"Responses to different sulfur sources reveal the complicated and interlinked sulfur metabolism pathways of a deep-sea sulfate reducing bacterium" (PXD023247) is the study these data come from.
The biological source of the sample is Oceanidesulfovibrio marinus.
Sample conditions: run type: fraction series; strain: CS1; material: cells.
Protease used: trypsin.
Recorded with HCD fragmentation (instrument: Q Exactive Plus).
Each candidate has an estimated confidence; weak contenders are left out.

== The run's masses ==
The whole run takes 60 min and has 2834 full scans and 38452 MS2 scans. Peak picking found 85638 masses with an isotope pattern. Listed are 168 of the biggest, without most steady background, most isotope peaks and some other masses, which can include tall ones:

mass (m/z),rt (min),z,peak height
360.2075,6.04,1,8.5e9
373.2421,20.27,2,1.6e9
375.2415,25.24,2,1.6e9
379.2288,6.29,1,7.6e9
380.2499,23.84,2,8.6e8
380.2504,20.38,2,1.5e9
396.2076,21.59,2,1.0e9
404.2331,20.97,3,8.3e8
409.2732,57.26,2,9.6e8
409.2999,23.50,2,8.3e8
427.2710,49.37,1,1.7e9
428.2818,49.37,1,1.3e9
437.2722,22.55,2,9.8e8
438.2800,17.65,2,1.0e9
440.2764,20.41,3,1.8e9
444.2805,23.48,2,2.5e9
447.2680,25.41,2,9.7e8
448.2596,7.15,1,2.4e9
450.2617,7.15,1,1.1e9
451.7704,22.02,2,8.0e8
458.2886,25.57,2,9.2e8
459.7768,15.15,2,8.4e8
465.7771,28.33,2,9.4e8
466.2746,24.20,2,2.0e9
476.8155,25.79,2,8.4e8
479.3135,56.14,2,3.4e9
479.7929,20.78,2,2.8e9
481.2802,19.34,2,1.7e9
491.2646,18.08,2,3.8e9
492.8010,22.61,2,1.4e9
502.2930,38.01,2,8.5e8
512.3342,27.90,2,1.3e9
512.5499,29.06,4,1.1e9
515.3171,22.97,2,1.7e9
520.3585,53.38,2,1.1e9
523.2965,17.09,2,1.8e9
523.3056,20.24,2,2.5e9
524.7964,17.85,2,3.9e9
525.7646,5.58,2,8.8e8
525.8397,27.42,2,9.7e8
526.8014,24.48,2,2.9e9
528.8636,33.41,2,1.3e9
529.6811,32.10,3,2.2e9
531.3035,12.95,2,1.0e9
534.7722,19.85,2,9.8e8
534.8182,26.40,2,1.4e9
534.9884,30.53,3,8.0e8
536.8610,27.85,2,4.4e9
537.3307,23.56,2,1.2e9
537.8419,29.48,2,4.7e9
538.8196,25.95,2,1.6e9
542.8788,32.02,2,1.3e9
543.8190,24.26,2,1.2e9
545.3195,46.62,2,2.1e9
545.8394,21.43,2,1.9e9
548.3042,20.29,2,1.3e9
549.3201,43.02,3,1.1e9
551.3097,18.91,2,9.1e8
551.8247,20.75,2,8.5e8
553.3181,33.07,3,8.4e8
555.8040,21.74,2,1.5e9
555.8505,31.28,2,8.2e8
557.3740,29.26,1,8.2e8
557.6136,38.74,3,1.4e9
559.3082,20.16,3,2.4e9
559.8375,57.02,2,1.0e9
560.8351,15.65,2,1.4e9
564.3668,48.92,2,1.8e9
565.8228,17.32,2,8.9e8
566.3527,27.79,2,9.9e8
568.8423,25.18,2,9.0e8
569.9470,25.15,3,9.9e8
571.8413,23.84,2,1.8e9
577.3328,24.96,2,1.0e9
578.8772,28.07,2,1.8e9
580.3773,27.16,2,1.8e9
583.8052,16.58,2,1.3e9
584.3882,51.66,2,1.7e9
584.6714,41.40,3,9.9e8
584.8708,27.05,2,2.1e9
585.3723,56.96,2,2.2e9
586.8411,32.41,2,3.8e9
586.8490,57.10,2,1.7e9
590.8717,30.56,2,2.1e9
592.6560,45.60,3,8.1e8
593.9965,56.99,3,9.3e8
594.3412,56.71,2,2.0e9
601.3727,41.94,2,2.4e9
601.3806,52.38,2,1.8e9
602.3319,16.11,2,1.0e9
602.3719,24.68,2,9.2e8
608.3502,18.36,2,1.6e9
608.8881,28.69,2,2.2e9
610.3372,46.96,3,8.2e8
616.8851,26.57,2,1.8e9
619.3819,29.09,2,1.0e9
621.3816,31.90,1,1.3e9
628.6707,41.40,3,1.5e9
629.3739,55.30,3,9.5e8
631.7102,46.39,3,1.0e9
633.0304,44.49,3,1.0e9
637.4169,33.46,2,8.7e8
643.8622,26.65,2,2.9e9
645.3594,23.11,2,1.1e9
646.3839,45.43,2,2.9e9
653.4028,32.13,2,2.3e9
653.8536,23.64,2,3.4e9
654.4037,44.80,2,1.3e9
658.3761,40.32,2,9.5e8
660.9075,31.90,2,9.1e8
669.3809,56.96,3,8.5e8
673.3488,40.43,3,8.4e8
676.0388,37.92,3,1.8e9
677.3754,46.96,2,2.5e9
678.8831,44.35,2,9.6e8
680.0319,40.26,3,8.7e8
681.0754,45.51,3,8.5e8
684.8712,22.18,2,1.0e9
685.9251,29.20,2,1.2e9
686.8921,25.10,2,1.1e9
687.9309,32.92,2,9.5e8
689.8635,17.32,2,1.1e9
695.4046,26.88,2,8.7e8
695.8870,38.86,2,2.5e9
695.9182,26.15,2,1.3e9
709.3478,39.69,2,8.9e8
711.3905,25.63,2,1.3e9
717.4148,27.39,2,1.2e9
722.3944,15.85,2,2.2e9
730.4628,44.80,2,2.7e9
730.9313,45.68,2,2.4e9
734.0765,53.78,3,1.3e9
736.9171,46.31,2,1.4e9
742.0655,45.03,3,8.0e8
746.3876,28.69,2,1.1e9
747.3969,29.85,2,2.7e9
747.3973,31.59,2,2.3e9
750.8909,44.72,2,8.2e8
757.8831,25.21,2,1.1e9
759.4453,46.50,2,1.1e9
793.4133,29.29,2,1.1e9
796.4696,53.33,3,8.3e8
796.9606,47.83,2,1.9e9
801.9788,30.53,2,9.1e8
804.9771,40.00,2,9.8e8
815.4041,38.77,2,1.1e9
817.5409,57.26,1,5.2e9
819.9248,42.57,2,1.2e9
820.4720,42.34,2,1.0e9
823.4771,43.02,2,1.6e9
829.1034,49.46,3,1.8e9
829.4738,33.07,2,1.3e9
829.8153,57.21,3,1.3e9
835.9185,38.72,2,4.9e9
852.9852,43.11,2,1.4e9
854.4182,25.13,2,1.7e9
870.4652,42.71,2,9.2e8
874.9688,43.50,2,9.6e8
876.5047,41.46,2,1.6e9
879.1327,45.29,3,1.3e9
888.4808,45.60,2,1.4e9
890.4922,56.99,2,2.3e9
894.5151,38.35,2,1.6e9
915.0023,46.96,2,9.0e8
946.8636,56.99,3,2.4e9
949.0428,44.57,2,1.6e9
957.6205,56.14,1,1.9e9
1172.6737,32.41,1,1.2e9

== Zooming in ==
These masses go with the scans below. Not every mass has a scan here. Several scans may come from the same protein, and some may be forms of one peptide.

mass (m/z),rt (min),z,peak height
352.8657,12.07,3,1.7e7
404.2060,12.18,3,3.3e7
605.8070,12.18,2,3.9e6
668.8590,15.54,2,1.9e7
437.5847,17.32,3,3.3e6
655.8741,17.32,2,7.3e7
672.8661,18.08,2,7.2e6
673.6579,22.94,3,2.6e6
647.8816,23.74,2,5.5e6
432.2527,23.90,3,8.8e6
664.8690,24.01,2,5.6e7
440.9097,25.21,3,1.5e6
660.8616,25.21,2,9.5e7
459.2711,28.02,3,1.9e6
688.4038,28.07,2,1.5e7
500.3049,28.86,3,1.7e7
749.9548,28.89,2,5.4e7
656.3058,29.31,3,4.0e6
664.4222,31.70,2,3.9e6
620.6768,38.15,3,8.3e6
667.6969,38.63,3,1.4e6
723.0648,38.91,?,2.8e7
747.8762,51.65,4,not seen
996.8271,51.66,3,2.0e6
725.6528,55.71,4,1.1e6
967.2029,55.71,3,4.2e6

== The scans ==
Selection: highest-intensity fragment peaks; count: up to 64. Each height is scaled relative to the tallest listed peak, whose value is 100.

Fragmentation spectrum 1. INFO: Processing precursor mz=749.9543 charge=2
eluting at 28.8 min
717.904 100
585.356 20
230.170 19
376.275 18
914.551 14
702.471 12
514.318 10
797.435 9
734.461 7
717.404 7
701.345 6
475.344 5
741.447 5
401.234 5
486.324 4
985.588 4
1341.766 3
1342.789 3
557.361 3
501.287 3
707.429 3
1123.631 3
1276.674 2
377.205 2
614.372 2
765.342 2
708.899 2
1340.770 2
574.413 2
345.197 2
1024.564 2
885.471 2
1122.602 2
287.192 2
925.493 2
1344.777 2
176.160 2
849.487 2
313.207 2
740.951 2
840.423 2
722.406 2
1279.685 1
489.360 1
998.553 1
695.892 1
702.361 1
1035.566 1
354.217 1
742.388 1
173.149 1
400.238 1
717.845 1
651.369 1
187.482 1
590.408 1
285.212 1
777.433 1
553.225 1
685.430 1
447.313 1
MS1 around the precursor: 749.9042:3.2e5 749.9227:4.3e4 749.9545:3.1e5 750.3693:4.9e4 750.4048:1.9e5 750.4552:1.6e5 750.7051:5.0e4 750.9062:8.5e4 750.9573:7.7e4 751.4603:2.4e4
Rank 1: [TMT6plex]-GNLAPDGAVVK[TMT6plex] (confidence 0.99)
Assignments:
717.904 100 n/a
585.356 20 b4
230.170 19 intact tag
376.275 18 y1
914.551 14 y7
702.471 12 y5
514.318 10 b3
797.435 9 b6
734.461 7 n/a
717.404 7 n/a
701.345 6 n/a
475.344 5 y2
741.447 5 n/a
401.234 5 b2
486.324 4 a3
985.588 4 y8
1341.766 3 n/a
1342.789 3 n/a
557.361 3 a4
501.287 3 n/a
707.429 3 n/a
1123.631 3 b10
1276.674 2 n/a
377.205 2 n/a
614.372 2 n/a
765.342 2 n/a
708.899 2 n/a
1340.770 2 n/a
574.413 2 y3
345.197 2 n/a
1024.564 2 b9
885.471 2 n/a
1122.602 2 n/a
287.192 2 b1
925.493 2 b8
1344.777 2 n/a
176.160 2 n/a
849.487 2 n/a
313.207 2 n/a
740.951 2 p-H2O++
840.423 2 n/a
722.406 2 n/a
1279.685 1 n/a
489.360 1 n/a
998.553 1 n/a
695.892 1 n/a
702.361 1 n/a
1035.566 1 n/a
354.217 1 n/a
742.388 1 n/a
173.149 1 n/a
400.238 1 n/a
717.845 1 n/a
651.369 1 n/a
187.482 1 n/a
590.408 1 n/a
285.212 1 n/a
777.433 1 n/a
553.225 1 n/a
685.430 1 n/a
447.313 1 n/a

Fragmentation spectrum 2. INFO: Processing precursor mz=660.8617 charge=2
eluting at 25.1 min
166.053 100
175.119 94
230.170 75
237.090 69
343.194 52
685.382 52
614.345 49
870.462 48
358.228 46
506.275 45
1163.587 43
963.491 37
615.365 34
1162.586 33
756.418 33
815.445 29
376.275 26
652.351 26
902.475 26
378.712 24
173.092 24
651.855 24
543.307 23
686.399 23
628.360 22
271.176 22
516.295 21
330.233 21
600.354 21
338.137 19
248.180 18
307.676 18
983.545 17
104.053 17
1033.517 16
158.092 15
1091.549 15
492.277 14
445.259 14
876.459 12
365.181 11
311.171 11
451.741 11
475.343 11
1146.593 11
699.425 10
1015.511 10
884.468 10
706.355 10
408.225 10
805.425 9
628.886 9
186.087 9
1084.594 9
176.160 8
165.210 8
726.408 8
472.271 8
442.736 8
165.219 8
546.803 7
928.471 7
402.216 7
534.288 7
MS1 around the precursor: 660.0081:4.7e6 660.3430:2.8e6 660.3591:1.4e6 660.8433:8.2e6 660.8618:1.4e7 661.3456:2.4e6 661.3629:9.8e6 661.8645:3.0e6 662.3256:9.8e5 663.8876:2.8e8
Rank 1: [TMT6plex]-QSAVAESMLR (confidence 0.99)
Assignments:
166.053 100 n/a
175.119 94 y1
230.170 75 intact tag
237.090 69 n/a
343.194 52 n/a
685.382 52 n/a
614.345 49 n/a
870.462 48 n/a
358.228 46 b1
506.275 45 y4
1163.587 43 n/a
963.491 37 y9
615.365 34 b4
1162.586 33 n/a
756.418 33 n/a
815.445 29 b6
376.275 26 n/a
652.351 26 p-NH3++
902.475 26 b7
378.712 24 n/a
173.092 24 n/a
651.855 24 p-H2O++
543.307 23 n/a
686.399 23 b5
628.360 22 n/a
271.176 22 y2-NH3
516.295 21 b3
330.233 21 a1
600.354 21 n/a
338.137 19 n/a
248.180 18 n/a
307.676 18 n/a
983.545 17 n/a
104.053 17 immonium M
1033.517 16 b8
158.092 15 y1-NH3
1091.549 15 n/a
492.277 14 n/a
445.259 14 b2
876.459 12 y8
365.181 11 n/a
311.171 11 n/a
451.741 11 n/a
475.343 11 n/a
1146.593 11 b9
699.425 10 n/a
1015.511 10 b8-H2O
884.468 10 b7-H2O
706.355 10 y6
408.225 10 n/a
805.425 9 y7
628.886 9 n/a
186.087 9 n/a
1084.594 9 n/a
176.160 8 n/a
165.210 8 n/a
726.408 8 n/a
472.271 8 n/a
442.736 8 n/a
165.219 8 n/a
546.803 7 n/a
928.471 7 n/a
402.216 7 y3-NH3
534.288 7 n/a

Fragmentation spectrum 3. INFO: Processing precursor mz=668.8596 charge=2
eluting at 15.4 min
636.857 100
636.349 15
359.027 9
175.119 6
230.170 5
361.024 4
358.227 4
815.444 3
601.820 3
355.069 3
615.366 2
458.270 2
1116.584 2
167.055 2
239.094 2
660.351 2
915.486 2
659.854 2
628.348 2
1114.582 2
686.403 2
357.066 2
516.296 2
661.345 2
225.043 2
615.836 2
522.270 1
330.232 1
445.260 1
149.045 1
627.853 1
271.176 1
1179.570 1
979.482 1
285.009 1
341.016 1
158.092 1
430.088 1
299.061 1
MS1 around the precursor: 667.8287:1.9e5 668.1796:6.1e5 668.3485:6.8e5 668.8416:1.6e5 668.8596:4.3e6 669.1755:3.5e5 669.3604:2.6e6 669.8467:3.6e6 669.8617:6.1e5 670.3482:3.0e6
Against scan 2, the neutral mass is about 16.00 Da heavier. Recurring here: scan 2's b1, b2, b3, b4, b5, b6 and y1. Moved by the same mass: scan 2's y4 to 522.270, y9 to 979.482.
Rank 1: [TMT6plex]-QSAVAESM[Oxidation]LR (confidence 0.99)
Assignments:
636.857 100 p-CH4SO++
636.349 15 n/a
359.027 9 n/a
175.119 6 y1
230.170 5 intact tag
361.024 4 n/a
358.227 4 b1
815.444 3 b6
601.820 3 n/a
355.069 3 n/a
615.366 2 b4
458.270 2 y4-CH4SO
1116.584 2 n/a
167.055 2 n/a
239.094 2 n/a
660.351 2 p-H2O++ 13C
915.486 2 y9-CH4SO
659.854 2 p-H2O++
628.348 2 n/a
1114.582 2 n/a
686.403 2 b5
357.066 2 n/a
516.296 2 b3
661.345 2 n/a
225.043 2 n/a
615.836 2 n/a
522.270 1 y4
330.232 1 a1
445.260 1 b2
149.045 1 n/a
627.853 1 n/a
271.176 1 y2-NH3
1179.570 1 n/a
979.482 1 y9
285.009 1 n/a
341.016 1 n/a
158.092 1 y1-NH3
430.088 1 n/a
299.061 1 n/a

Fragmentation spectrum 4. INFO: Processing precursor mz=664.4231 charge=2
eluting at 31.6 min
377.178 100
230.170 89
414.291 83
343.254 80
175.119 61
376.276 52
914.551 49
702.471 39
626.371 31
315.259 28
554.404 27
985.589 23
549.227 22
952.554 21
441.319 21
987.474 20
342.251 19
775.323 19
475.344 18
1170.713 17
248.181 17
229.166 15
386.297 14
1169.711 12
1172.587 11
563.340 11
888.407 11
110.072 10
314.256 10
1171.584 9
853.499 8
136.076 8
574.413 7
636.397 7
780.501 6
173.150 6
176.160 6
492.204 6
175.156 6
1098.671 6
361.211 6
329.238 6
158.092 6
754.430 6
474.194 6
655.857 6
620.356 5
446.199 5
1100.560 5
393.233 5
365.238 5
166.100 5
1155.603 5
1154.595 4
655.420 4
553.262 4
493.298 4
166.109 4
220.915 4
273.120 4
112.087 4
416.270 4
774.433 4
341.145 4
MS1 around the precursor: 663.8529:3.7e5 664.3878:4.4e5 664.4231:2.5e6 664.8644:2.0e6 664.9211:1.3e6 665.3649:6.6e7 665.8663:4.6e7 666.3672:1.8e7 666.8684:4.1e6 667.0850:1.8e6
Relative to scan 1, this peptide measures about 171.06 Da lighter. Recurring here: scan 1's y1, y2, y3, y5, y7 and y8. Shifted by that mass: scan 1's b3 to 343.254 (b1 here), b4 to 414.291 (b2 here), b6 to 626.371 (b4 here), b8 to 754.430 (b6 here), b9 to 853.499 (b7 here).
Rank 1: [TMT6plex]-LAPDGAVVK[TMT6plex] (confidence 0.99)
Assignments:
377.178 100 n/a
230.170 89 intact tag
414.291 83 b2
343.254 80 b1
175.119 61 n/a
376.276 52 y1
914.551 49 y7
702.471 39 y5
626.371 31 b4
315.259 28 a1
554.404 27 n/a
985.589 23 y8
549.227 22 n/a
952.554 21 n/a
441.319 21 n/a
987.474 20 n/a
342.251 19 n/a
775.323 19 n/a
475.344 18 y2
1170.713 17 n/a
248.181 17 n/a
229.166 15 n/a
386.297 14 a2
1169.711 12 n/a
1172.587 11 n/a
563.340 11 n/a
888.407 11 n/a
110.072 10 n/a
314.256 10 n/a
1171.584 9 n/a
853.499 8 b7
136.076 8 n/a
574.413 7 y3
636.397 7 n/a
780.501 6 n/a
173.150 6 n/a
176.160 6 n/a
492.204 6 n/a
175.156 6 n/a
1098.671 6 n/a
361.211 6 n/a
329.238 6 n/a
158.092 6 n/a
754.430 6 b6
474.194 6 n/a
655.857 6 n/a
620.356 5 n/a
446.199 5 n/a
1100.560 5 n/a
393.233 5 n/a
365.238 5 n/a
166.100 5 n/a
1155.603 5 n/a
1154.595 4 n/a
655.420 4 p-H2O++
553.262 4 n/a
493.298 4 y8++
166.109 4 n/a
220.915 4 n/a
273.120 4 n/a
112.087 4 n/a
416.270 4 n/a
774.433 4 n/a
341.145 4 int(APDG)

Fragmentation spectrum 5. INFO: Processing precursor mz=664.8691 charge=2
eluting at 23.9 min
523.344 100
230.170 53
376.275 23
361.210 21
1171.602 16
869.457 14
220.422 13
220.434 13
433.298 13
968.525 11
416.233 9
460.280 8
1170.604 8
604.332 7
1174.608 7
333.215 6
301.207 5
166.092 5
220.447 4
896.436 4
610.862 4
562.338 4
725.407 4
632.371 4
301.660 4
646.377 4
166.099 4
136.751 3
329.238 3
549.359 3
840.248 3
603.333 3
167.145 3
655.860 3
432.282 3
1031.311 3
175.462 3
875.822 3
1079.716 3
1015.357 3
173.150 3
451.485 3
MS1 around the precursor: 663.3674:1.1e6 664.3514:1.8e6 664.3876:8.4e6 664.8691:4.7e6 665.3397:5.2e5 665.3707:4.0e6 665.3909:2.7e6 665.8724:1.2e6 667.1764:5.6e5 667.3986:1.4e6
Rank 1: [TMT6plex]-MVGSYEGK[TMT6plex] (confidence 0.99)
Assignments:
523.344 100 n/a
230.170 53 intact tag
376.275 23 y1
361.210 21 b1
1171.602 16 n/a
869.457 14 y6
220.422 13 n/a
220.434 13 n/a
433.298 13 y2
968.525 11 y7
416.233 9 n/a
460.280 8 b2
1170.604 8 n/a
604.332 7 b4
1174.608 7 n/a
333.215 6 a1
301.207 5 n/a
166.092 5 n/a
220.447 4 n/a
896.436 4 b6
610.862 4 n/a
562.338 4 y3
725.407 4 y4
632.371 4 n/a
301.660 4 n/a
646.377 4 n/a
166.099 4 n/a
136.751 3 n/a
329.238 3 n/a
549.359 3 n/a
840.248 3 n/a
603.333 3 n/a
167.145 3 n/a
655.860 3 p-H2O++
432.282 3 a2
1031.311 3 n/a
175.462 3 n/a
875.822 3 n/a
1079.716 3 n/a
1015.357 3 n/a
173.150 3 n/a
451.485 3 n/a

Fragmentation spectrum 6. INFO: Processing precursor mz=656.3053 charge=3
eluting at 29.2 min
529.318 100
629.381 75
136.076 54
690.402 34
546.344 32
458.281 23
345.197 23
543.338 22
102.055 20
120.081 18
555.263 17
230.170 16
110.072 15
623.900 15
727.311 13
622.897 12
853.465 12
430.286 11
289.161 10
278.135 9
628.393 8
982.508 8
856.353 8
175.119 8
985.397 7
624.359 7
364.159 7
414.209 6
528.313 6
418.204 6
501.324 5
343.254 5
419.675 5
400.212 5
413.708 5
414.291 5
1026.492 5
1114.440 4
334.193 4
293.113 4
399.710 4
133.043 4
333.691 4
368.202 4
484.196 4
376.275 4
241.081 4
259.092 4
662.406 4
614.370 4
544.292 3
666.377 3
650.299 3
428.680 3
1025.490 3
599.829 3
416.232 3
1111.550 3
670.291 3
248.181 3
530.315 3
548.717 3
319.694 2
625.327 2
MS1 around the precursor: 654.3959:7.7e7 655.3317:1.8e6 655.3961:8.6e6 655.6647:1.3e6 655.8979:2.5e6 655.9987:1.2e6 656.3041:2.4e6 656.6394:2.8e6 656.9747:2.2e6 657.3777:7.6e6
Rank 1: [TMT6plex]-LAEFYEEEGDHENR (confidence 0.99)
Assignments:
529.318 100 n/a
629.381 75 n/a
136.076 54 immonium Y
690.402 34 b4
546.344 32 n/a
458.281 23 n/a
345.197 23 n/a
543.338 22 b3
102.055 20 immonium E
120.081 18 immonium F
555.263 17 y4
230.170 16 intact tag
110.072 15 immonium H
623.900 15 n/a
727.311 13 y6
622.897 12 n/a
853.465 12 b5
430.286 11 n/a
289.161 10 y2
278.135 9 y4++
628.393 8 n/a
982.508 8 b6
856.353 8 y7
175.119 8 y1
985.397 7 y8
624.359 7 n/a
364.159 7 y6++
414.209 6 n/a
528.313 6 n/a
418.204 6 y3
501.324 5 n/a
343.254 5 b1
419.675 5 y7-H2O++
400.212 5 n/a
413.708 5 n/a
414.291 5 b2
1026.492 5 n/a
1114.440 4 y9
334.193 4 n/a
293.113 4 n/a
399.710 4 n/a
133.043 4 n/a
333.691 4 n/a
368.202 4 n/a
484.196 4 y8-H2O++
376.275 4 n/a
241.081 4 n/a
259.092 4 n/a
662.406 4 a4
614.370 4 n/a
544.292 3 n/a
666.377 3 n/a
650.299 3 p-H2O+++
428.680 3 y7++
1025.490 3 n/a
599.829 3 n/a
416.232 3 n/a
1111.550 3 b7
670.291 3 y5
248.181 3 n/a
530.315 3 n/a
548.717 3 y9-H2O++
319.694 2 n/a
625.327 2 n/a

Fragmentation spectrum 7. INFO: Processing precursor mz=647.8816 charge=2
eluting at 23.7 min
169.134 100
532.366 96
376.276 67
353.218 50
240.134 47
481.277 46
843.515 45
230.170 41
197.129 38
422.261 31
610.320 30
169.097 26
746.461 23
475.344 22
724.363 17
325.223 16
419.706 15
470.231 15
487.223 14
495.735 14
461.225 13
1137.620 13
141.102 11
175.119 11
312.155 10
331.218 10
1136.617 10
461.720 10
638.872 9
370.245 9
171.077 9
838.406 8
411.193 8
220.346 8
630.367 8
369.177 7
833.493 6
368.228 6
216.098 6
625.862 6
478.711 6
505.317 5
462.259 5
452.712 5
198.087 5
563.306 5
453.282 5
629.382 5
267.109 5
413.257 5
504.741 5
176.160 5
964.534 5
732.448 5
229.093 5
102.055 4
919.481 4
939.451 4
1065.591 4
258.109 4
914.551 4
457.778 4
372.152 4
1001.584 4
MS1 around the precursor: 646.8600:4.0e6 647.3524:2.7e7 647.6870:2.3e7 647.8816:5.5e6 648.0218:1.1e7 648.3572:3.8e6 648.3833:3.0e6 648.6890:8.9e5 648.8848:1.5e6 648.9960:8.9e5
Rank 1: [TMT6plex]-TMTGGIEK[TMT6plex] (confidence 0.90)
Assignments:
169.134 100 n/a
532.366 96 n/a
376.276 67 y1
353.218 50 n/a
240.134 47 n/a
481.277 46 n/a
843.515 45 n/a
230.170 41 intact tag
197.129 38 n/a
422.261 31 n/a
610.320 30 n/a
169.097 26 n/a
746.461 23 n/a
475.344 22 n/a
724.363 17 n/a
325.223 16 n/a
419.706 15 n/a
470.231 15 n/a
487.223 14 n/a
495.735 14 n/a
461.225 13 n/a
1137.620 13 n/a
141.102 11 n/a
175.119 11 n/a
312.155 10 n/a
331.218 10 b1
1136.617 10 n/a
461.720 10 n/a
638.872 9 p-H2O++
370.245 9 n/a
171.077 9 n/a
838.406 8 n/a
411.193 8 n/a
220.346 8 n/a
630.367 8 n/a
369.177 7 n/a
833.493 6 y6
368.228 6 n/a
216.098 6 n/a
625.862 6 n/a
478.711 6 n/a
505.317 5 y2
462.259 5 b2
452.712 5 n/a
198.087 5 n/a
563.306 5 b3
453.282 5 n/a
629.382 5 n/a
267.109 5 n/a
413.257 5 n/a
504.741 5 n/a
176.160 5 n/a
964.534 5 y7
732.448 5 y5
229.093 5 n/a
102.055 4 immonium E
919.481 4 b7
939.451 4 n/a
1065.591 4 n/a
258.109 4 n/a
914.551 4 n/a
457.778 4 n/a
372.152 4 n/a
1001.584 4 n/a

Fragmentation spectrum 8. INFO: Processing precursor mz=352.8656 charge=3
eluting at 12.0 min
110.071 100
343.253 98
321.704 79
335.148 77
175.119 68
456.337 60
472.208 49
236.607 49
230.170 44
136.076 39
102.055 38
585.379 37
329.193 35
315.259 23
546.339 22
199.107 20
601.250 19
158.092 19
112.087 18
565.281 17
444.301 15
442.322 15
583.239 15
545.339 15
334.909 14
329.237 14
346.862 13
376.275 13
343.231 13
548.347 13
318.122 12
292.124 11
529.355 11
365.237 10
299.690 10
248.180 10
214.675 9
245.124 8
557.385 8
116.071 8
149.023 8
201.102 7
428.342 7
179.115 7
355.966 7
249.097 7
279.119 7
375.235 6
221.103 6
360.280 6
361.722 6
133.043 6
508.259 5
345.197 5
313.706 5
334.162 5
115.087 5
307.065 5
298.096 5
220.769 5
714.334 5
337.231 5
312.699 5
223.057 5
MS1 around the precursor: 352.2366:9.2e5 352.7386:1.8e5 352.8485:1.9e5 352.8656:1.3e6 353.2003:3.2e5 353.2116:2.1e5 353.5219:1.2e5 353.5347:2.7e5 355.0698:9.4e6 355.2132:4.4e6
Rank 1: unidentified

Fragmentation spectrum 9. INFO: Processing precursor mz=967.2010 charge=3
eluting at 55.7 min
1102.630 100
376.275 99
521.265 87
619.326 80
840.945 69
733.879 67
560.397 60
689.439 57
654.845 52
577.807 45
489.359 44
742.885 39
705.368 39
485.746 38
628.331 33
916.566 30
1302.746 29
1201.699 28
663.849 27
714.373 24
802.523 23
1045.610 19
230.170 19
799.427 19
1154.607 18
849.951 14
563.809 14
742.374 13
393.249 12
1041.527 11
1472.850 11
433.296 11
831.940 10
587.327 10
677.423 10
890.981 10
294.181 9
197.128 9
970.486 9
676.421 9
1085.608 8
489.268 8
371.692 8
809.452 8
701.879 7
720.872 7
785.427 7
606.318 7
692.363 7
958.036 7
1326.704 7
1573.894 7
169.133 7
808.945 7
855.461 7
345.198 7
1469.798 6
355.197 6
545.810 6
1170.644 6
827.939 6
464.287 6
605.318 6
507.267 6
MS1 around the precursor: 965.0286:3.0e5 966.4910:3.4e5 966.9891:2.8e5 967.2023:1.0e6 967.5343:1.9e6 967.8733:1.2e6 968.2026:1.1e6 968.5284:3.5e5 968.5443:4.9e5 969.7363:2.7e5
Rank 1: [TMT6plex]-DM[Oxidation]LHLDALTATGLTVGENLEALK[TMT6plex] (confidence 0.99)
Assignments:
1102.630 100 y8
376.275 99 y1
521.265 87 b7++
619.326 80 b9-H2O++
840.945 69 b14-H2O++
733.879 67 b12-H2O++
560.397 60 y3
689.439 57 y4
654.845 52 b10-H2O++
577.807 45 b8++
489.359 44 y2
742.885 39 b12++
705.368 39 b11-H2O++
485.746 38 b6++
628.331 33 b9++
916.566 30 y6
1302.746 29 y10
1201.699 28 y9
663.849 27 b10++
714.373 24 b11++
802.523 23 y5
1045.610 19 y7
230.170 19 intact tag
799.427 19 b13++
1154.607 18 b8
849.951 14 b14++
563.809 14 n/a
742.374 13 b4
393.249 12 y5-NH3++
1041.527 11 b7
1472.850 11 y12
433.296 11 n/a
831.940 10 n/a
587.327 10 n/a
677.423 10 n/a
890.981 10 n/a
294.181 9 n/a
197.128 9 n/a
970.486 9 b6
676.421 9 n/a
1085.608 8 y8-NH3
489.268 8 n/a
371.692 8 b4++
809.452 8 n/a
701.879 7 n/a
720.872 7 n/a
785.427 7 n/a
606.318 7 n/a
692.363 7 n/a
958.036 7 n/a
1326.704 7 b10
1573.894 7 y13
169.133 7 n/a
808.945 7 n/a
855.461 7 b5
345.198 7 b1
1469.798 6 n/a
355.197 6 n/a
545.810 6 n/a
1170.644 6 n/a
827.939 6 n/a
464.287 6 n/a
605.318 6 b3
507.267 6 n/a

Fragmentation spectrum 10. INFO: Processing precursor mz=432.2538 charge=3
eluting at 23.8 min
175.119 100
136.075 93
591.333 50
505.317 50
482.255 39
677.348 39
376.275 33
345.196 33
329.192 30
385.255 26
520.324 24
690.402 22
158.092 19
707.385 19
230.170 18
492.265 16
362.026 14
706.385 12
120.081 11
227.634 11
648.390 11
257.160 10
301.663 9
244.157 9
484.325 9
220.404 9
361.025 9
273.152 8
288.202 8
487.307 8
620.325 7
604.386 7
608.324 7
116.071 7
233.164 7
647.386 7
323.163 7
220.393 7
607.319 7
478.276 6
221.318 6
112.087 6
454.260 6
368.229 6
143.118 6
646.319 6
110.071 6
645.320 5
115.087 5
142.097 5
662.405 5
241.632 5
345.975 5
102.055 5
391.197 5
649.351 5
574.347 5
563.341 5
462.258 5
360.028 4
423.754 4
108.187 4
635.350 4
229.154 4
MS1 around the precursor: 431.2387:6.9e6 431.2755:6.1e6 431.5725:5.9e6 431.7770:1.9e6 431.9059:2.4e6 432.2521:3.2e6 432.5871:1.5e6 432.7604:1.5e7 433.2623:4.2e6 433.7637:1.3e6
Same neutral mass as scan 7, in a different charge state and at about the same time. The peaks in common include scan 7's b2, y1 and y2.
Rank 1: [TMT6plex]-TMTGGIEK[TMT6plex] (confidence 0.98)
Assignments:
175.119 100 n/a
136.075 93 n/a
591.333 50 n/a
505.317 50 y2
482.255 39 n/a
677.348 39 b5
376.275 33 y1
345.196 33 n/a
329.192 30 n/a
385.255 26 n/a
520.324 24 n/a
690.402 22 n/a
158.092 19 n/a
707.385 19 n/a
230.170 18 intact tag
492.265 16 n/a
362.026 14 n/a
706.385 12 n/a
120.081 11 n/a
227.634 11 n/a
648.390 11 n/a
257.160 10 n/a
301.663 9 n/a
244.157 9 y2-H2O++
484.325 9 n/a
220.404 9 n/a
361.025 9 n/a
273.152 8 n/a
288.202 8 n/a
487.307 8 y2-H2O
620.325 7 b4
604.386 7 n/a
608.324 7 n/a
116.071 7 n/a
233.164 7 n/a
647.386 7 n/a
323.163 7 n/a
220.393 7 n/a
607.319 7 n/a
478.276 6 n/a
221.318 6 n/a
112.087 6 n/a
454.260 6 n/a
368.229 6 n/a
143.118 6 n/a
646.319 6 n/a
110.071 6 n/a
645.320 5 n/a
115.087 5 n/a
142.097 5 n/a
662.405 5 n/a
241.632 5 n/a
345.975 5 n/a
102.055 5 immonium E
391.197 5 n/a
649.351 5 a5
574.347 5 n/a
563.341 5 n/a
462.258 5 b2
360.028 4 n/a
423.754 4 n/a
108.187 4 n/a
635.350 4 n/a
229.154 4 n/a
Another precursor seems to contribute: [TMT6plex]-DHYYVPLR (3+), giving y1 175.119, y2 288.202, y3 385.255, b2 482.255, y4 484.325, b3 645.320, y5 647.386

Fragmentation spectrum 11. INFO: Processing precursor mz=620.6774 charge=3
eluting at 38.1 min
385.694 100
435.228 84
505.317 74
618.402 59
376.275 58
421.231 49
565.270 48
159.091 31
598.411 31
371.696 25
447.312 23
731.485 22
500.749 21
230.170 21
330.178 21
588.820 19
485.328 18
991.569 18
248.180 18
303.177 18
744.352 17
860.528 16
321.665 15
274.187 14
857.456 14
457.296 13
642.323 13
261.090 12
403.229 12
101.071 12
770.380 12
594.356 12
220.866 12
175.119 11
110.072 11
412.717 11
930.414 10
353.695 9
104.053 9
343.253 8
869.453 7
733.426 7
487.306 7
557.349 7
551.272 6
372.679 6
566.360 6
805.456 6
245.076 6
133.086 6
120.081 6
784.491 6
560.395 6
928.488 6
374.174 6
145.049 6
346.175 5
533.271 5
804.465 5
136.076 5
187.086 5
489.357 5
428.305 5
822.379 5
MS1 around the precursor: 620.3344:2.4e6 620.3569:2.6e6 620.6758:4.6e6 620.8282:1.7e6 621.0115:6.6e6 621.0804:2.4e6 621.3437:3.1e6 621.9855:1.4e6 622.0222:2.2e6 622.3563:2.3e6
Rank 1: [TMT6plex]-HAGM[Oxidation]QVMELLEK[TMT6plex] (confidence 0.99)
Assignments:
385.694 100 b5++
435.228 84 b6++
505.317 74 y2
618.402 59 y3
376.275 58 y1
421.231 49 n/a
565.270 48 b8++
159.091 31 n/a
598.411 31 n/a
371.696 25 n/a
447.312 23 n/a
731.485 22 y4
500.749 21 b7++
230.170 21 intact tag
330.178 21 n/a
588.820 19 n/a
485.328 18 n/a
991.569 18 y6
248.180 18 n/a
303.177 18 n/a
744.352 17 n/a
860.528 16 y5
321.665 15 b4++
274.187 14 n/a
857.456 14 n/a
457.296 13 n/a
642.323 13 b4
261.090 12 int(ME)
403.229 12 n/a
101.071 12 immonium Q
770.380 12 b5
594.356 12 n/a
220.866 12 n/a
175.119 11 n/a
110.072 11 immonium H
412.717 11 n/a
930.414 10 n/a
353.695 9 n/a
104.053 9 immonium M
343.253 8 n/a
869.453 7 b6
733.426 7 n/a
487.306 7 y2-H2O
557.349 7 n/a
551.272 6 n/a
372.679 6 n/a
566.360 6 n/a
805.456 6 b6-CH4SO
245.076 6 n/a
133.086 6 n/a
120.081 6 n/a
784.491 6 n/a
560.395 6 n/a
928.488 6 n/a
374.174 6 int(MEL)
145.049 6 n/a
346.175 5 n/a
533.271 5 n/a
804.465 5 n/a
136.076 5 n/a
187.086 5 n/a
489.357 5 n/a
428.305 5 n/a
822.379 5 n/a

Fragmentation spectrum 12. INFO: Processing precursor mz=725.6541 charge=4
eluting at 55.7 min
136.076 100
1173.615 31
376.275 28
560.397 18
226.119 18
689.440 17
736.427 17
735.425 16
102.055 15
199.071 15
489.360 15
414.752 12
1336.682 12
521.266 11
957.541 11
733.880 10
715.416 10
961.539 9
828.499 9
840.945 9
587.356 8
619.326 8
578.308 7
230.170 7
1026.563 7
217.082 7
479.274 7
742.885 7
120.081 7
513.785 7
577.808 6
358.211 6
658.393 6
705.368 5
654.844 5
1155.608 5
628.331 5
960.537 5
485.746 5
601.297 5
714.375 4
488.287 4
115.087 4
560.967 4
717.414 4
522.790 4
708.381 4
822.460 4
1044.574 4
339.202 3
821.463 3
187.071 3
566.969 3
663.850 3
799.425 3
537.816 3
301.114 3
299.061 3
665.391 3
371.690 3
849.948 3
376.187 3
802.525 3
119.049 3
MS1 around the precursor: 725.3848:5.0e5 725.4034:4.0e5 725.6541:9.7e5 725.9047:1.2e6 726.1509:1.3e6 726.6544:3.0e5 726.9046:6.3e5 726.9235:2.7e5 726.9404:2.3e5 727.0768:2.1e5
The same neutral mass as scan 9, at another charge and at about the same time. Recurring here: scan 9's b12++, b13++, b14++, y1, y2, y3, y4 and y5.
Rank 1: [TMT6plex]-DM[Oxidation]LHLDALTATGLTVGENLEALK[TMT6plex] (confidence 0.99)
Assignments:
136.076 100 n/a
1173.615 31 n/a
376.275 28 y1
560.397 18 y3
226.119 18 n/a
689.440 17 y4
736.427 17 n/a
735.425 16 n/a
102.055 15 immonium E
199.071 15 n/a
489.360 15 y2
414.752 12 n/a
1336.682 12 n/a
521.266 11 b7++
957.541 11 n/a
733.880 10 b12-H2O++
715.416 10 n/a
961.539 9 n/a
828.499 9 n/a
840.945 9 b14-H2O++
587.356 8 n/a
619.326 8 b9-H2O++
578.308 7 b8++ 13C
230.170 7 intact tag
1026.563 7 n/a
217.082 7 n/a
479.274 7 n/a
742.885 7 b12++
120.081 7 n/a
513.785 7 n/a
577.808 6 b8++
358.211 6 n/a
658.393 6 n/a
705.368 5 b11-H2O++
654.844 5 b10-H2O++
1155.608 5 n/a
628.331 5 b9++
960.537 5 n/a
485.746 5 b6++
601.297 5 n/a
714.375 4 b11++
488.287 4 n/a
115.087 4 n/a
560.967 4 n/a
717.414 4 n/a
522.790 4 n/a
708.381 4 n/a
822.460 4 n/a
1044.574 4 n/a
339.202 3 n/a
821.463 3 n/a
187.071 3 n/a
566.969 3 n/a
663.850 3 b10++
799.425 3 b13++
537.816 3 n/a
301.114 3 int(GEN)
299.061 3 n/a
665.391 3 n/a
371.690 3 b4++
849.948 3 b14++
376.187 3 n/a
802.525 3 y5
119.049 3 n/a

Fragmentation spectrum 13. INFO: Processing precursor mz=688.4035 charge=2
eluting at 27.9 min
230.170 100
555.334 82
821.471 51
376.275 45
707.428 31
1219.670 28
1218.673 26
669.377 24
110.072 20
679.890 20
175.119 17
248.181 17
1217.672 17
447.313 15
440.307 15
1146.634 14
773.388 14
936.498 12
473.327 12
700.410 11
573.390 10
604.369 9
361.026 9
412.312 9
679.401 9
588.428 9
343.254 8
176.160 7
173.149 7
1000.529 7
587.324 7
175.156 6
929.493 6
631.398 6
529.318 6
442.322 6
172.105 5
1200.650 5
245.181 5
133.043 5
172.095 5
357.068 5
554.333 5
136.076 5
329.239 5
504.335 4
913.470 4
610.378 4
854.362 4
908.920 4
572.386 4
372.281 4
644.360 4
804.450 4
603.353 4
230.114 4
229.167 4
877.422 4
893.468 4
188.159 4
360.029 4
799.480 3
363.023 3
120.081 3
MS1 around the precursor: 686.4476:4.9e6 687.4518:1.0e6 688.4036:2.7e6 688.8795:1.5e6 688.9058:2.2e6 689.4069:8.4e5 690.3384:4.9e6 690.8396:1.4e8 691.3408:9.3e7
Rank 1: [TMT6plex]-PIDNPYAK[TMT6plex] (confidence 0.99)
Assignments:
230.170 100 intact tag
555.334 82 b3
821.471 51 y5
376.275 45 y1
707.428 31 y4
1219.670 28 n/a
1218.673 26 n/a
669.377 24 b4
110.072 20 n/a
679.890 20 p-NH3++
175.119 17 n/a
248.181 17 n/a
1217.672 17 n/a
447.313 15 y2
440.307 15 b2
1146.634 14 n/a
773.388 14 n/a
936.498 12 y6
473.327 12 n/a
700.410 11 n/a
573.390 10 n/a
604.369 9 n/a
361.026 9 n/a
412.312 9 a2
679.401 9 p-H2O++
588.428 9 n/a
343.254 8 n/a
176.160 7 n/a
173.149 7 n/a
1000.529 7 b7
587.324 7 n/a
175.156 6 n/a
929.493 6 b6
631.398 6 n/a
529.318 6 n/a
442.322 6 n/a
172.105 5 n/a
1200.650 5 n/a
245.181 5 n/a
133.043 5 n/a
172.095 5 n/a
357.068 5 n/a
554.333 5 n/a
136.076 5 immonium Y
329.239 5 n/a
504.335 4 n/a
913.470 4 n/a
610.378 4 y3
854.362 4 n/a
908.920 4 n/a
572.386 4 n/a
372.281 4 n/a
644.360 4 n/a
804.450 4 y5-NH3
603.353 4 n/a
230.114 4 n/a
229.167 4 n/a
877.422 4 n/a
893.468 4 n/a
188.159 4 n/a
360.029 4 n/a
799.480 3 n/a
363.023 3 n/a
120.081 3 n/a

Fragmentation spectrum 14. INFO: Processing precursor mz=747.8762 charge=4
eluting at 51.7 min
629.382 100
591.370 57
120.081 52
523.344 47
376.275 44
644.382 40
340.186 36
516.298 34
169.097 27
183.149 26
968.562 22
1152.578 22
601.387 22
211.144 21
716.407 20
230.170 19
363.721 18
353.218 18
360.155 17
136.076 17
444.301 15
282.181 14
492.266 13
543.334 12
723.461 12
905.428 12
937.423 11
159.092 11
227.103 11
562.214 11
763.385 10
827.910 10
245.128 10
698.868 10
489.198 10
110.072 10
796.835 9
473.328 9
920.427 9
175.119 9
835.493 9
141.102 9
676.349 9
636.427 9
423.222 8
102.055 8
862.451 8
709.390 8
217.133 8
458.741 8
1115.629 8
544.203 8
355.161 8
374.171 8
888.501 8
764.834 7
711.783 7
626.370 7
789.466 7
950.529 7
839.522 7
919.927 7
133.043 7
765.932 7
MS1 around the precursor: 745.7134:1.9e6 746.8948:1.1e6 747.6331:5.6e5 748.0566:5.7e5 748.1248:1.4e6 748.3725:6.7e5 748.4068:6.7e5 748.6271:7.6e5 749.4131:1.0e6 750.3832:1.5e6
Rank 1: [TMT6plex]-TAGGIPIEFPAIAVC[Carbamidomethyl]DGLAM[Oxidation]NHEGM[Oxidation]R (confidence 0.90)
Assignments:
629.382 100 b5
591.370 57 n/a
120.081 52 immonium F
523.344 47 n/a
376.275 44 n/a
644.382 40 n/a
340.186 36 int(PIE)
516.298 34 b4
169.097 27 n/a
183.149 26 n/a
968.562 22 b8
1152.578 22 n/a
601.387 22 a5
211.144 21 n/a
716.407 20 n/a
230.170 19 intact tag
363.721 18 n/a
353.218 18 int(PAIA)
360.155 17 n/a
136.076 17 n/a
444.301 15 n/a
282.181 14 int(PAI)
492.266 13 n/a
543.334 12 n/a
723.461 12 n/a
905.428 12 y17-CH4SO++
937.423 11 y17++
159.092 11 n/a
227.103 11 n/a
562.214 11 n/a
763.385 10 n/a
827.910 10 n/a
245.128 10 n/a
698.868 10 n/a
489.198 10 y8++
110.072 10 immonium H
796.835 9 y14++
473.328 9 n/a
920.427 9 n/a
175.119 9 y1
835.493 9 n/a
141.102 9 n/a
676.349 9 n/a
636.427 9 n/a
423.222 8 n/a
102.055 8 immonium E
862.451 8 n/a
709.390 8 n/a
217.133 8 n/a
458.741 8 n/a
1115.629 8 b9
544.203 8 n/a
355.161 8 n/a
374.171 8 int(EFP)
888.501 8 n/a
764.834 7 y14-CH4SO++
711.783 7 y12++
626.370 7 n/a
789.466 7 n/a
950.529 7 n/a
839.522 7 b7
919.927 7 n/a
133.043 7 immonium C(cam)
765.932 7 n/a

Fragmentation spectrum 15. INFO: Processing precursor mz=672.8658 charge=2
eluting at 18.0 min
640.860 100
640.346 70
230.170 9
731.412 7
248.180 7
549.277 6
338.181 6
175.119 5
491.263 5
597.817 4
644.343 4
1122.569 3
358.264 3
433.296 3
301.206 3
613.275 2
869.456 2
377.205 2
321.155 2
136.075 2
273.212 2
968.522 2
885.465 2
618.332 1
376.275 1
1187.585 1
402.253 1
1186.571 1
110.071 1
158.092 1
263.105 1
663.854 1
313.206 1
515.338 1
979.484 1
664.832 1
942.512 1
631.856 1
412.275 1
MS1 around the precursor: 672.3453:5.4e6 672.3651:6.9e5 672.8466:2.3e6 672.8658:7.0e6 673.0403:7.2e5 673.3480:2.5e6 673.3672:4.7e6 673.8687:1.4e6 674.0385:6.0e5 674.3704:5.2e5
Compared with scan 5, this peptide measures about 15.99 Da heavier. The peaks in common include that scan's y1, y2, y6 and y7. Moved by the same mass: that scan's b1 to 377.205.
Rank 1: [TMT6plex]-M[Oxidation]VGSYEGK[TMT6plex] (confidence 0.70)
Assignments:
640.860 100 p-CH4SO++
640.346 70 n/a
230.170 9 intact tag
731.412 7 n/a
248.180 7 n/a
549.277 6 n/a
338.181 6 n/a
175.119 5 n/a
491.263 5 n/a
597.817 4 n/a
644.343 4 n/a
1122.569 3 n/a
358.264 3 y1-H2O
433.296 3 y2
301.206 3 n/a
613.275 2 n/a
869.456 2 y6
377.205 2 b1
321.155 2 n/a
136.075 2 immonium Y
273.212 2 n/a
968.522 2 y7
885.465 2 n/a
618.332 1 n/a
376.275 1 y1
1187.585 1 n/a
402.253 1 n/a
1186.571 1 n/a
110.071 1 n/a
158.092 1 n/a
263.105 1 n/a
663.854 1 p-H2O++
313.206 1 n/a
515.338 1 n/a
979.484 1 n/a
664.832 1 n/a
942.512 1 n/a
631.856 1 n/a
412.275 1 b2-CH4SO

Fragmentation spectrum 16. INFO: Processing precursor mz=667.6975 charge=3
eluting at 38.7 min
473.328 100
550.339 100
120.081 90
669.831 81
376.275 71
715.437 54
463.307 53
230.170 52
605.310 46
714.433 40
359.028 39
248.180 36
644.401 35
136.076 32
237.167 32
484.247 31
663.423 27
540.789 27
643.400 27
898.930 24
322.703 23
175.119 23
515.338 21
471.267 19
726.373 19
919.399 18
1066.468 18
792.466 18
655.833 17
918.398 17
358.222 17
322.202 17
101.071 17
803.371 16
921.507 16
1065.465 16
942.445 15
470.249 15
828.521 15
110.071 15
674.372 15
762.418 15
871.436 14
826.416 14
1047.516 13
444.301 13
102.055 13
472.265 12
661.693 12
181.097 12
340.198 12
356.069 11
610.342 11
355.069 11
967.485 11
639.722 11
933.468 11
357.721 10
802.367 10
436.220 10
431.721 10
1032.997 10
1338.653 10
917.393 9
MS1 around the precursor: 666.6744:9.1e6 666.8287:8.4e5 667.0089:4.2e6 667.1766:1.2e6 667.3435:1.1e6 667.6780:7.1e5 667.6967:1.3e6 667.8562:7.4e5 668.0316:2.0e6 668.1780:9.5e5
Rank 1: [TMT6plex]-REAMSYIEEISSK[TMT6plex] (confidence 0.99)
Assignments:
473.328 100 n/a
550.339 100 y3
120.081 90 n/a
669.831 81 b9++
376.275 71 y1
715.437 54 n/a
463.307 53 y2
230.170 52 intact tag
605.310 46 b8++
714.433 40 n/a
359.028 39 n/a
248.180 36 n/a
644.401 35 n/a
136.076 32 immonium Y
237.167 32 n/a
484.247 31 b6++
663.423 27 y4
540.789 27 b7++
643.400 27 n/a
898.930 24 n/a
322.703 23 n/a
175.119 23 n/a
515.338 21 n/a
471.267 19 n/a
726.373 19 b10++
919.399 18 n/a
1066.468 18 n/a
792.466 18 y5
655.833 17 n/a
918.398 17 n/a
358.222 17 n/a
322.202 17 n/a
101.071 17 n/a
803.371 16 n/a
921.507 16 y6
1065.465 16 n/a
942.445 15 n/a
470.249 15 n/a
828.521 15 n/a
110.071 15 n/a
674.372 15 n/a
762.418 15 n/a
871.436 14 n/a
826.416 14 n/a
1047.516 13 n/a
444.301 13 n/a
102.055 13 immonium E
472.265 12 n/a
661.693 12 p-H2O+++
181.097 12 n/a
340.198 12 n/a
356.069 11 n/a
610.342 11 n/a
355.069 11 n/a
967.485 11 b6
639.722 11 n/a
933.468 11 n/a
357.721 10 n/a
802.367 10 n/a
436.220 10 n/a
431.721 10 n/a
1032.997 10 n/a
1338.653 10 b9
917.393 9 n/a

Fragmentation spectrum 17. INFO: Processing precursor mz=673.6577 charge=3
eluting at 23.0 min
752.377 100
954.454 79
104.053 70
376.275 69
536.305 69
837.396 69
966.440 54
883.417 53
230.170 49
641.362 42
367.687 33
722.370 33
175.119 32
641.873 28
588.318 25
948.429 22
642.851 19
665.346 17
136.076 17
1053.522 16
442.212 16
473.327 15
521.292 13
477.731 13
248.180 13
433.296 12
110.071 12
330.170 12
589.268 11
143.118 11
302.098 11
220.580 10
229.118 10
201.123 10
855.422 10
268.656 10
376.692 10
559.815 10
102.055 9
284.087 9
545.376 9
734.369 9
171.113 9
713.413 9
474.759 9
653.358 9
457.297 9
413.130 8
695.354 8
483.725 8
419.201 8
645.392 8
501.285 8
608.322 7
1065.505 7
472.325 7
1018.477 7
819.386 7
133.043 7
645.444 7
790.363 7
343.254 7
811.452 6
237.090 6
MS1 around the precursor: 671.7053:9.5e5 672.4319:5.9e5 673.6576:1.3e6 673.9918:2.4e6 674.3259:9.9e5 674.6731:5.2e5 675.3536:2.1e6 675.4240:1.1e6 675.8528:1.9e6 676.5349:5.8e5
Rank 1: unidentified

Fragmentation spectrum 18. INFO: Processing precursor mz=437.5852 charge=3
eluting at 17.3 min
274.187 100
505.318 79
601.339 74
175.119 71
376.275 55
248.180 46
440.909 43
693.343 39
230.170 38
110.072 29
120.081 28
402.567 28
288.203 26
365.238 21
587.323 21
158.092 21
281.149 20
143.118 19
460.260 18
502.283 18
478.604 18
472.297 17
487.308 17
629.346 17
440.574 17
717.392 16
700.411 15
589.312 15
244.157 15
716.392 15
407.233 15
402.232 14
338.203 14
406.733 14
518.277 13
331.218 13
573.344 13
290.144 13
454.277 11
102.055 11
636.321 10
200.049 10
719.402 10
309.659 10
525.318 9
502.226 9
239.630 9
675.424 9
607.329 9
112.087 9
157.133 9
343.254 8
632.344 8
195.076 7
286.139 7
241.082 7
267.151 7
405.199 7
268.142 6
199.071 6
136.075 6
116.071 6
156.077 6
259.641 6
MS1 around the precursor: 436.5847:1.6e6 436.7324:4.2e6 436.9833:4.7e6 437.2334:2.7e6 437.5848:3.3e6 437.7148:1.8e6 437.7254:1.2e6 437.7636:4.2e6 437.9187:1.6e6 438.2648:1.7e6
Relative to scan 7, this peptide measures about 15.99 Da heavier. Shared peaks include that scan's b1, y1 and y2.
Rank 1: [TMT6plex]-TM[Oxidation]TGGIEK[TMT6plex] (confidence 0.99)
Assignments:
274.187 100 n/a
505.318 79 y2
601.339 74 n/a
175.119 71 n/a
376.275 55 y1
248.180 46 n/a
440.909 43 n/a
693.343 39 b5
230.170 38 intact tag
110.072 29 n/a
120.081 28 n/a
402.567 28 n/a
288.203 26 n/a
365.238 21 n/a
587.323 21 n/a
158.092 21 n/a
281.149 20 n/a
143.118 19 n/a
460.260 18 n/a
502.283 18 n/a
478.604 18 n/a
472.297 17 n/a
487.308 17 y2-H2O
629.346 17 b5-CH4SO
440.574 17 n/a
717.392 16 n/a
700.411 15 n/a
589.312 15 n/a
244.157 15 y2-H2O++
716.392 15 n/a
407.233 15 n/a
402.232 14 n/a
338.203 14 n/a
406.733 14 n/a
518.277 13 n/a
331.218 13 b1
573.344 13 n/a
290.144 13 n/a
454.277 11 n/a
102.055 11 immonium E
636.321 10 b4
200.049 10 n/a
719.402 10 n/a
309.659 10 n/a
525.318 9 n/a
502.226 9 n/a
239.630 9 n/a
675.424 9 y4
607.329 9 n/a
112.087 9 n/a
157.133 9 n/a
343.254 8 n/a
632.344 8 n/a
195.076 7 n/a
286.139 7 n/a
241.082 7 n/a
267.151 7 n/a
405.199 7 n/a
268.142 6 n/a
199.071 6 n/a
136.075 6 n/a
116.071 6 n/a
156.077 6 n/a
259.641 6 n/a

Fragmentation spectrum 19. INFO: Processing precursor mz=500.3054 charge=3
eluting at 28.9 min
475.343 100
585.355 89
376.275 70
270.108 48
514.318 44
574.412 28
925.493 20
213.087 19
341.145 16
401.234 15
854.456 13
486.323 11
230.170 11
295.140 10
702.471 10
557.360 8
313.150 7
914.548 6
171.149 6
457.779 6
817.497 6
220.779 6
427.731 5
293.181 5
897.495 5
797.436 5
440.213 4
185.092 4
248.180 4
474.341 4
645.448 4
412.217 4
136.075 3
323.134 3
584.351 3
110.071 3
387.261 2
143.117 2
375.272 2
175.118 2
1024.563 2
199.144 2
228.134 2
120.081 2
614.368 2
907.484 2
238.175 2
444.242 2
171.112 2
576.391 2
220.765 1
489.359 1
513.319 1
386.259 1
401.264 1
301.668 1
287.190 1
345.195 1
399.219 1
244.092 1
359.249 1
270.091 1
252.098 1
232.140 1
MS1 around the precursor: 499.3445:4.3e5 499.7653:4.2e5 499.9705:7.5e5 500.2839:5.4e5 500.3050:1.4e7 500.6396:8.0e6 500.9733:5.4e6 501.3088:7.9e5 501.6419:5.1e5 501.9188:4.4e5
The same neutral mass as scan 1, at another charge and at about the same time. Shared peaks include that scan's b6, b8, b9, y1, y2, y3, y5 and y7.
Rank 1: [TMT6plex]-GNLAPDGAVVK[TMT6plex] (confidence 0.99)
Assignments:
475.343 100 y2
585.355 89 b4
376.275 70 y1
270.108 48 int(PDG)
514.318 44 b3
574.412 28 y3
925.493 20 b8
213.087 19 int(PD)
341.145 16 int(APDG)
401.234 15 b2
854.456 13 b7
486.323 11 a3
230.170 11 intact tag
295.140 10 n/a
702.471 10 y5
557.360 8 a4
313.150 7 n/a
914.548 6 y7
171.149 6 int(VV-CO)
457.779 6 y7++
817.497 6 y6
220.779 6 n/a
427.731 5 n/a
293.181 5 n/a
897.495 5 a8
797.436 5 b6
440.213 4 int(PDGAV)
185.092 4 int(PD-CO)
248.180 4 n/a
474.341 4 n/a
645.448 4 y4
412.217 4 n/a
136.075 3 n/a
323.134 3 n/a
584.351 3 n/a
110.071 3 n/a
387.261 2 n/a
143.117 2 int(AV-CO)
375.272 2 n/a
175.118 2 n/a
1024.563 2 b9
199.144 2 int(VV)
228.134 2 int(NL)
120.081 2 n/a
614.368 2 n/a
907.484 2 b8-H2O
238.175 2 y2++
444.242 2 n/a
171.112 2 int(AV)
576.391 2 n/a
220.765 1 n/a
489.359 1 n/a
513.319 1 n/a
386.259 1 n/a
401.264 1 n/a
301.668 1 n/a
287.190 1 b1
345.195 1 n/a
399.219 1 n/a
244.092 1 int(DGA)
359.249 1 y1-NH3
270.091 1 n/a
252.098 1 n/a
232.140 1 n/a

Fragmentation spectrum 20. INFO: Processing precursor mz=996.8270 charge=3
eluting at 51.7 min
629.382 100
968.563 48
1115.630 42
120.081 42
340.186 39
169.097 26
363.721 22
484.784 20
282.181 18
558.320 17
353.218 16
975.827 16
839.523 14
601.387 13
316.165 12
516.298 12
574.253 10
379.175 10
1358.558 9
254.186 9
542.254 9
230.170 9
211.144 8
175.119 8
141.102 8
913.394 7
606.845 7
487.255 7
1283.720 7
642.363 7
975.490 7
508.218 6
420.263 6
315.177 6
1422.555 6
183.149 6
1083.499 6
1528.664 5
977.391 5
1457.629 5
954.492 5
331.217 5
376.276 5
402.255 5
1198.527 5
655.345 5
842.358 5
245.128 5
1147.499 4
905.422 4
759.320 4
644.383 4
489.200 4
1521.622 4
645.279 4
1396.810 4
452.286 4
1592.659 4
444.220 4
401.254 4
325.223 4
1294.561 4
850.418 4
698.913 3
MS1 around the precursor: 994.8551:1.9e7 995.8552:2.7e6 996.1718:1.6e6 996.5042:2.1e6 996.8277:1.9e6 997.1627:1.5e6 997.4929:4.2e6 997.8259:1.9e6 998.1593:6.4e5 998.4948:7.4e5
Same neutral mass as scan 14, in a different charge state and at about the same time. The peaks in common include scan 14's b4, b5, b7, b8, b9, y1 and y8++.
Rank 1: [TMT6plex]-TAGGIPIEFPAIAVC[Carbamidomethyl]DGLAM[Oxidation]NHEGM[Oxidation]R (confidence 0.99)
Assignments:
629.382 100 b5
968.563 48 b8
1115.630 42 b9
120.081 42 immonium F
340.186 39 int(PIE)
169.097 26 int(PA)
363.721 22 n/a
484.784 20 n/a
282.181 18 int(PAI)
558.320 17 n/a
353.218 16 int(PAIA)
975.827 16 p-CH4SO+++ 13C
839.523 14 b7
601.387 13 a5
316.165 12 int(FPA)
516.298 12 b4
574.253 10 y10++
379.175 10 y3
1358.558 9 y12-CH4SO
254.186 9 n/a
542.254 9 y10-CH4SO++
230.170 9 intact tag
211.144 8 int(IP)
175.119 8 y1
141.102 8 int(PA-CO)
913.394 7 y8-CH4SO
606.845 7 n/a
487.255 7 int(PIEF)
1283.720 7 b11
642.363 7 n/a
975.490 7 p-CH4SO+++
508.218 6 y4
420.263 6 n/a
315.177 6 y3-CH4SO
1422.555 6 y12
183.149 6 int(IP-CO)
1083.499 6 y10-CH4SO
1528.664 5 y14-CH4SO
977.391 5 y8
1457.629 5 y13-CH4SO
954.492 5 n/a
331.217 5 b1
376.276 5 n/a
402.255 5 b2
1198.527 5 y11-CH4SO
655.345 5 int(PIEFPA)
842.358 5 y7-CH4SO
245.128 5 int(FP)
1147.499 4 y10
905.422 4 n/a
759.320 4 y6
644.383 4 n/a
489.200 4 y8++
1521.622 4 y13
645.279 4 y5
1396.810 4 b12
452.286 4 int(PAIAV)
1592.659 4 y14
444.220 4 y4-CH4SO
401.254 4 n/a
325.223 4 n/a
1294.561 4 n/a
850.418 4 n/a
698.913 3 n/a

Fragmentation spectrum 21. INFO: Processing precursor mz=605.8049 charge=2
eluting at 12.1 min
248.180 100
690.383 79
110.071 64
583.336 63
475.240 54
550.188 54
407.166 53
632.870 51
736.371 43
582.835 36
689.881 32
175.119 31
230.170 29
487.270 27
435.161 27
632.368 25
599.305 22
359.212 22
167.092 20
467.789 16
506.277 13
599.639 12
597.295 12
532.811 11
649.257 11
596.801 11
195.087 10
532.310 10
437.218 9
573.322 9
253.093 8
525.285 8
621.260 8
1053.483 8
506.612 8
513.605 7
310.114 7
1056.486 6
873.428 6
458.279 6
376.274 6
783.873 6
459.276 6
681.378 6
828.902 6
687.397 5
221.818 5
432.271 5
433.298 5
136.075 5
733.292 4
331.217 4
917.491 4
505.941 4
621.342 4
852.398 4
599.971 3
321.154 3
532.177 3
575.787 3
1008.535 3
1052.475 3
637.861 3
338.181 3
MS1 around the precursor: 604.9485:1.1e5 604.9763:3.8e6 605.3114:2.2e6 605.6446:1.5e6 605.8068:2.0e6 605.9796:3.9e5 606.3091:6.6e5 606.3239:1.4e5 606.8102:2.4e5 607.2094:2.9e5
Rank 1: [TMT6plex]-EVYDHYR (confidence 0.99)
Assignments:
248.180 100 n/a
690.383 79 n/a
110.071 64 immonium H
583.336 63 n/a
475.240 54 y3
550.188 54 n/a
407.166 53 n/a
632.870 51 n/a
736.371 43 b4
582.835 36 n/a
689.881 32 n/a
175.119 31 y1
230.170 29 intact tag
487.270 27 n/a
435.161 27 n/a
632.368 25 n/a
599.305 22 n/a
359.212 22 b1
167.092 20 n/a
467.789 16 n/a
506.277 13 n/a
599.639 12 n/a
597.295 12 p-NH3++
532.811 11 n/a
649.257 11 n/a
596.801 11 p-H2O++
195.087 10 n/a
532.310 10 n/a
437.218 9 b5++
573.322 9 n/a
253.093 8 n/a
525.285 8 n/a
621.260 8 n/a
1053.483 8 n/a
506.612 8 n/a
513.605 7 n/a
310.114 7 n/a
1056.486 6 n/a
873.428 6 b5
458.279 6 b2
376.274 6 n/a
783.873 6 n/a
459.276 6 n/a
681.378 6 n/a
828.902 6 n/a
687.397 5 n/a
221.818 5 n/a
432.271 5 n/a
433.298 5 n/a
136.075 5 immonium Y
733.292 4 n/a
331.217 4 a1
917.491 4 n/a
505.941 4 n/a
621.342 4 b3
852.398 4 y6
599.971 3 n/a
321.154 3 y2-NH3
532.177 3 n/a
575.787 3 n/a
1008.535 3 n/a
1052.475 3 n/a
637.861 3 n/a
338.181 3 y2

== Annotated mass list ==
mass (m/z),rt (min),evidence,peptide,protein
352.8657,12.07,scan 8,unassigned,-
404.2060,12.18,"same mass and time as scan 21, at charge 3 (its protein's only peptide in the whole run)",[TMT6plex]-EVYDHYR,Uncharacterized protein (A0ABX6NI06) (rests on one peptide)
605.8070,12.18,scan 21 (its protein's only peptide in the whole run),[TMT6plex]-EVYDHYR,Uncharacterized protein (A0ABX6NI06) (rests on one peptide)
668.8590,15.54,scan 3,[TMT6plex]-QSAVAESM[Oxidation]LR,ilvD
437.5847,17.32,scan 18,[TMT6plex]-TM[Oxidation]TGGIEK[TMT6plex],ilvD
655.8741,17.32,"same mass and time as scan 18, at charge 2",[TMT6plex]-TM[Oxidation]TGGIEK[TMT6plex],ilvD
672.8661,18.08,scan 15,[TMT6plex]-M[Oxidation]VGSYEGK[TMT6plex] (uncertain),"ilvD, if the peptide is right"
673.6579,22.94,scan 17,unassigned,-
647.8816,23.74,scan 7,[TMT6plex]-TMTGGIEK[TMT6plex],ilvD
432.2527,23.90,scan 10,[TMT6plex]-TMTGGIEK[TMT6plex],ilvD
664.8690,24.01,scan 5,[TMT6plex]-MVGSYEGK[TMT6plex],ilvD
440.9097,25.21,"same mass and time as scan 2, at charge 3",[TMT6plex]-QSAVAESMLR,ilvD
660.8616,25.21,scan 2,[TMT6plex]-QSAVAESMLR,ilvD
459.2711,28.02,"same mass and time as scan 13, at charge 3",[TMT6plex]-PIDNPYAK[TMT6plex],ilvD
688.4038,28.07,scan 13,[TMT6plex]-PIDNPYAK[TMT6plex],ilvD
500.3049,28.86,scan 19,[TMT6plex]-GNLAPDGAVVK[TMT6plex],ilvD
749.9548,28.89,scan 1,[TMT6plex]-GNLAPDGAVVK[TMT6plex],ilvD
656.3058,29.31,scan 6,[TMT6plex]-LAEFYEEEGDHENR,Histidine kinase (A0A6P1ZKP8)
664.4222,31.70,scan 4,[TMT6plex]-LAPDGAVVK[TMT6plex],ilvD
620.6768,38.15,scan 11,[TMT6plex]-HAGM[Oxidation]QVMELLEK[TMT6plex],ilvD
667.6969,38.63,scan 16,[TMT6plex]-REAMSYIEEISSK[TMT6plex],Histidine kinase (A0A6P1ZKP8)
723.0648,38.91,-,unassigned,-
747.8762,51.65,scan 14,[TMT6plex]-TAGGIPIEFPAIAVC[Carbamidomethyl]DGLAM[Oxidation]NHEGM[Oxidation]R,ilvD
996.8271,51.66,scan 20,[TMT6plex]-TAGGIPIEFPAIAVC[Carbamidomethyl]DGLAM[Oxidation]NHEGM[Oxidation]R,ilvD
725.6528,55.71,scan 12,[TMT6plex]-DM[Oxidation]LHLDALTATGLTVGENLEALK[TMT6plex],ilvD
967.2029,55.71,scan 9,[TMT6plex]-DM[Oxidation]LHLDALTATGLTVGENLEALK[TMT6plex],ilvD

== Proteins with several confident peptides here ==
- Scans 1, 2, 3, 4, 5, 7, 9, 10, 11, 12, 13, 14, 18, 19 and 20: 9 peptides of Dihydroxy-acid dehydratase (ilvD, A0A6P1ZKK4). These scans cover residues 5-12, 63-88, 146-153, 230-241, 331-353, 364-371 and 380-400 of its 559 residues. Scan 15 may belong here too.
- Scans 6 and 16: 2 peptides of Histidine kinase (DQK91_03075, A0A6P1ZKP8). These scans cover residues 229-242 and 289-301 of its 449 residues.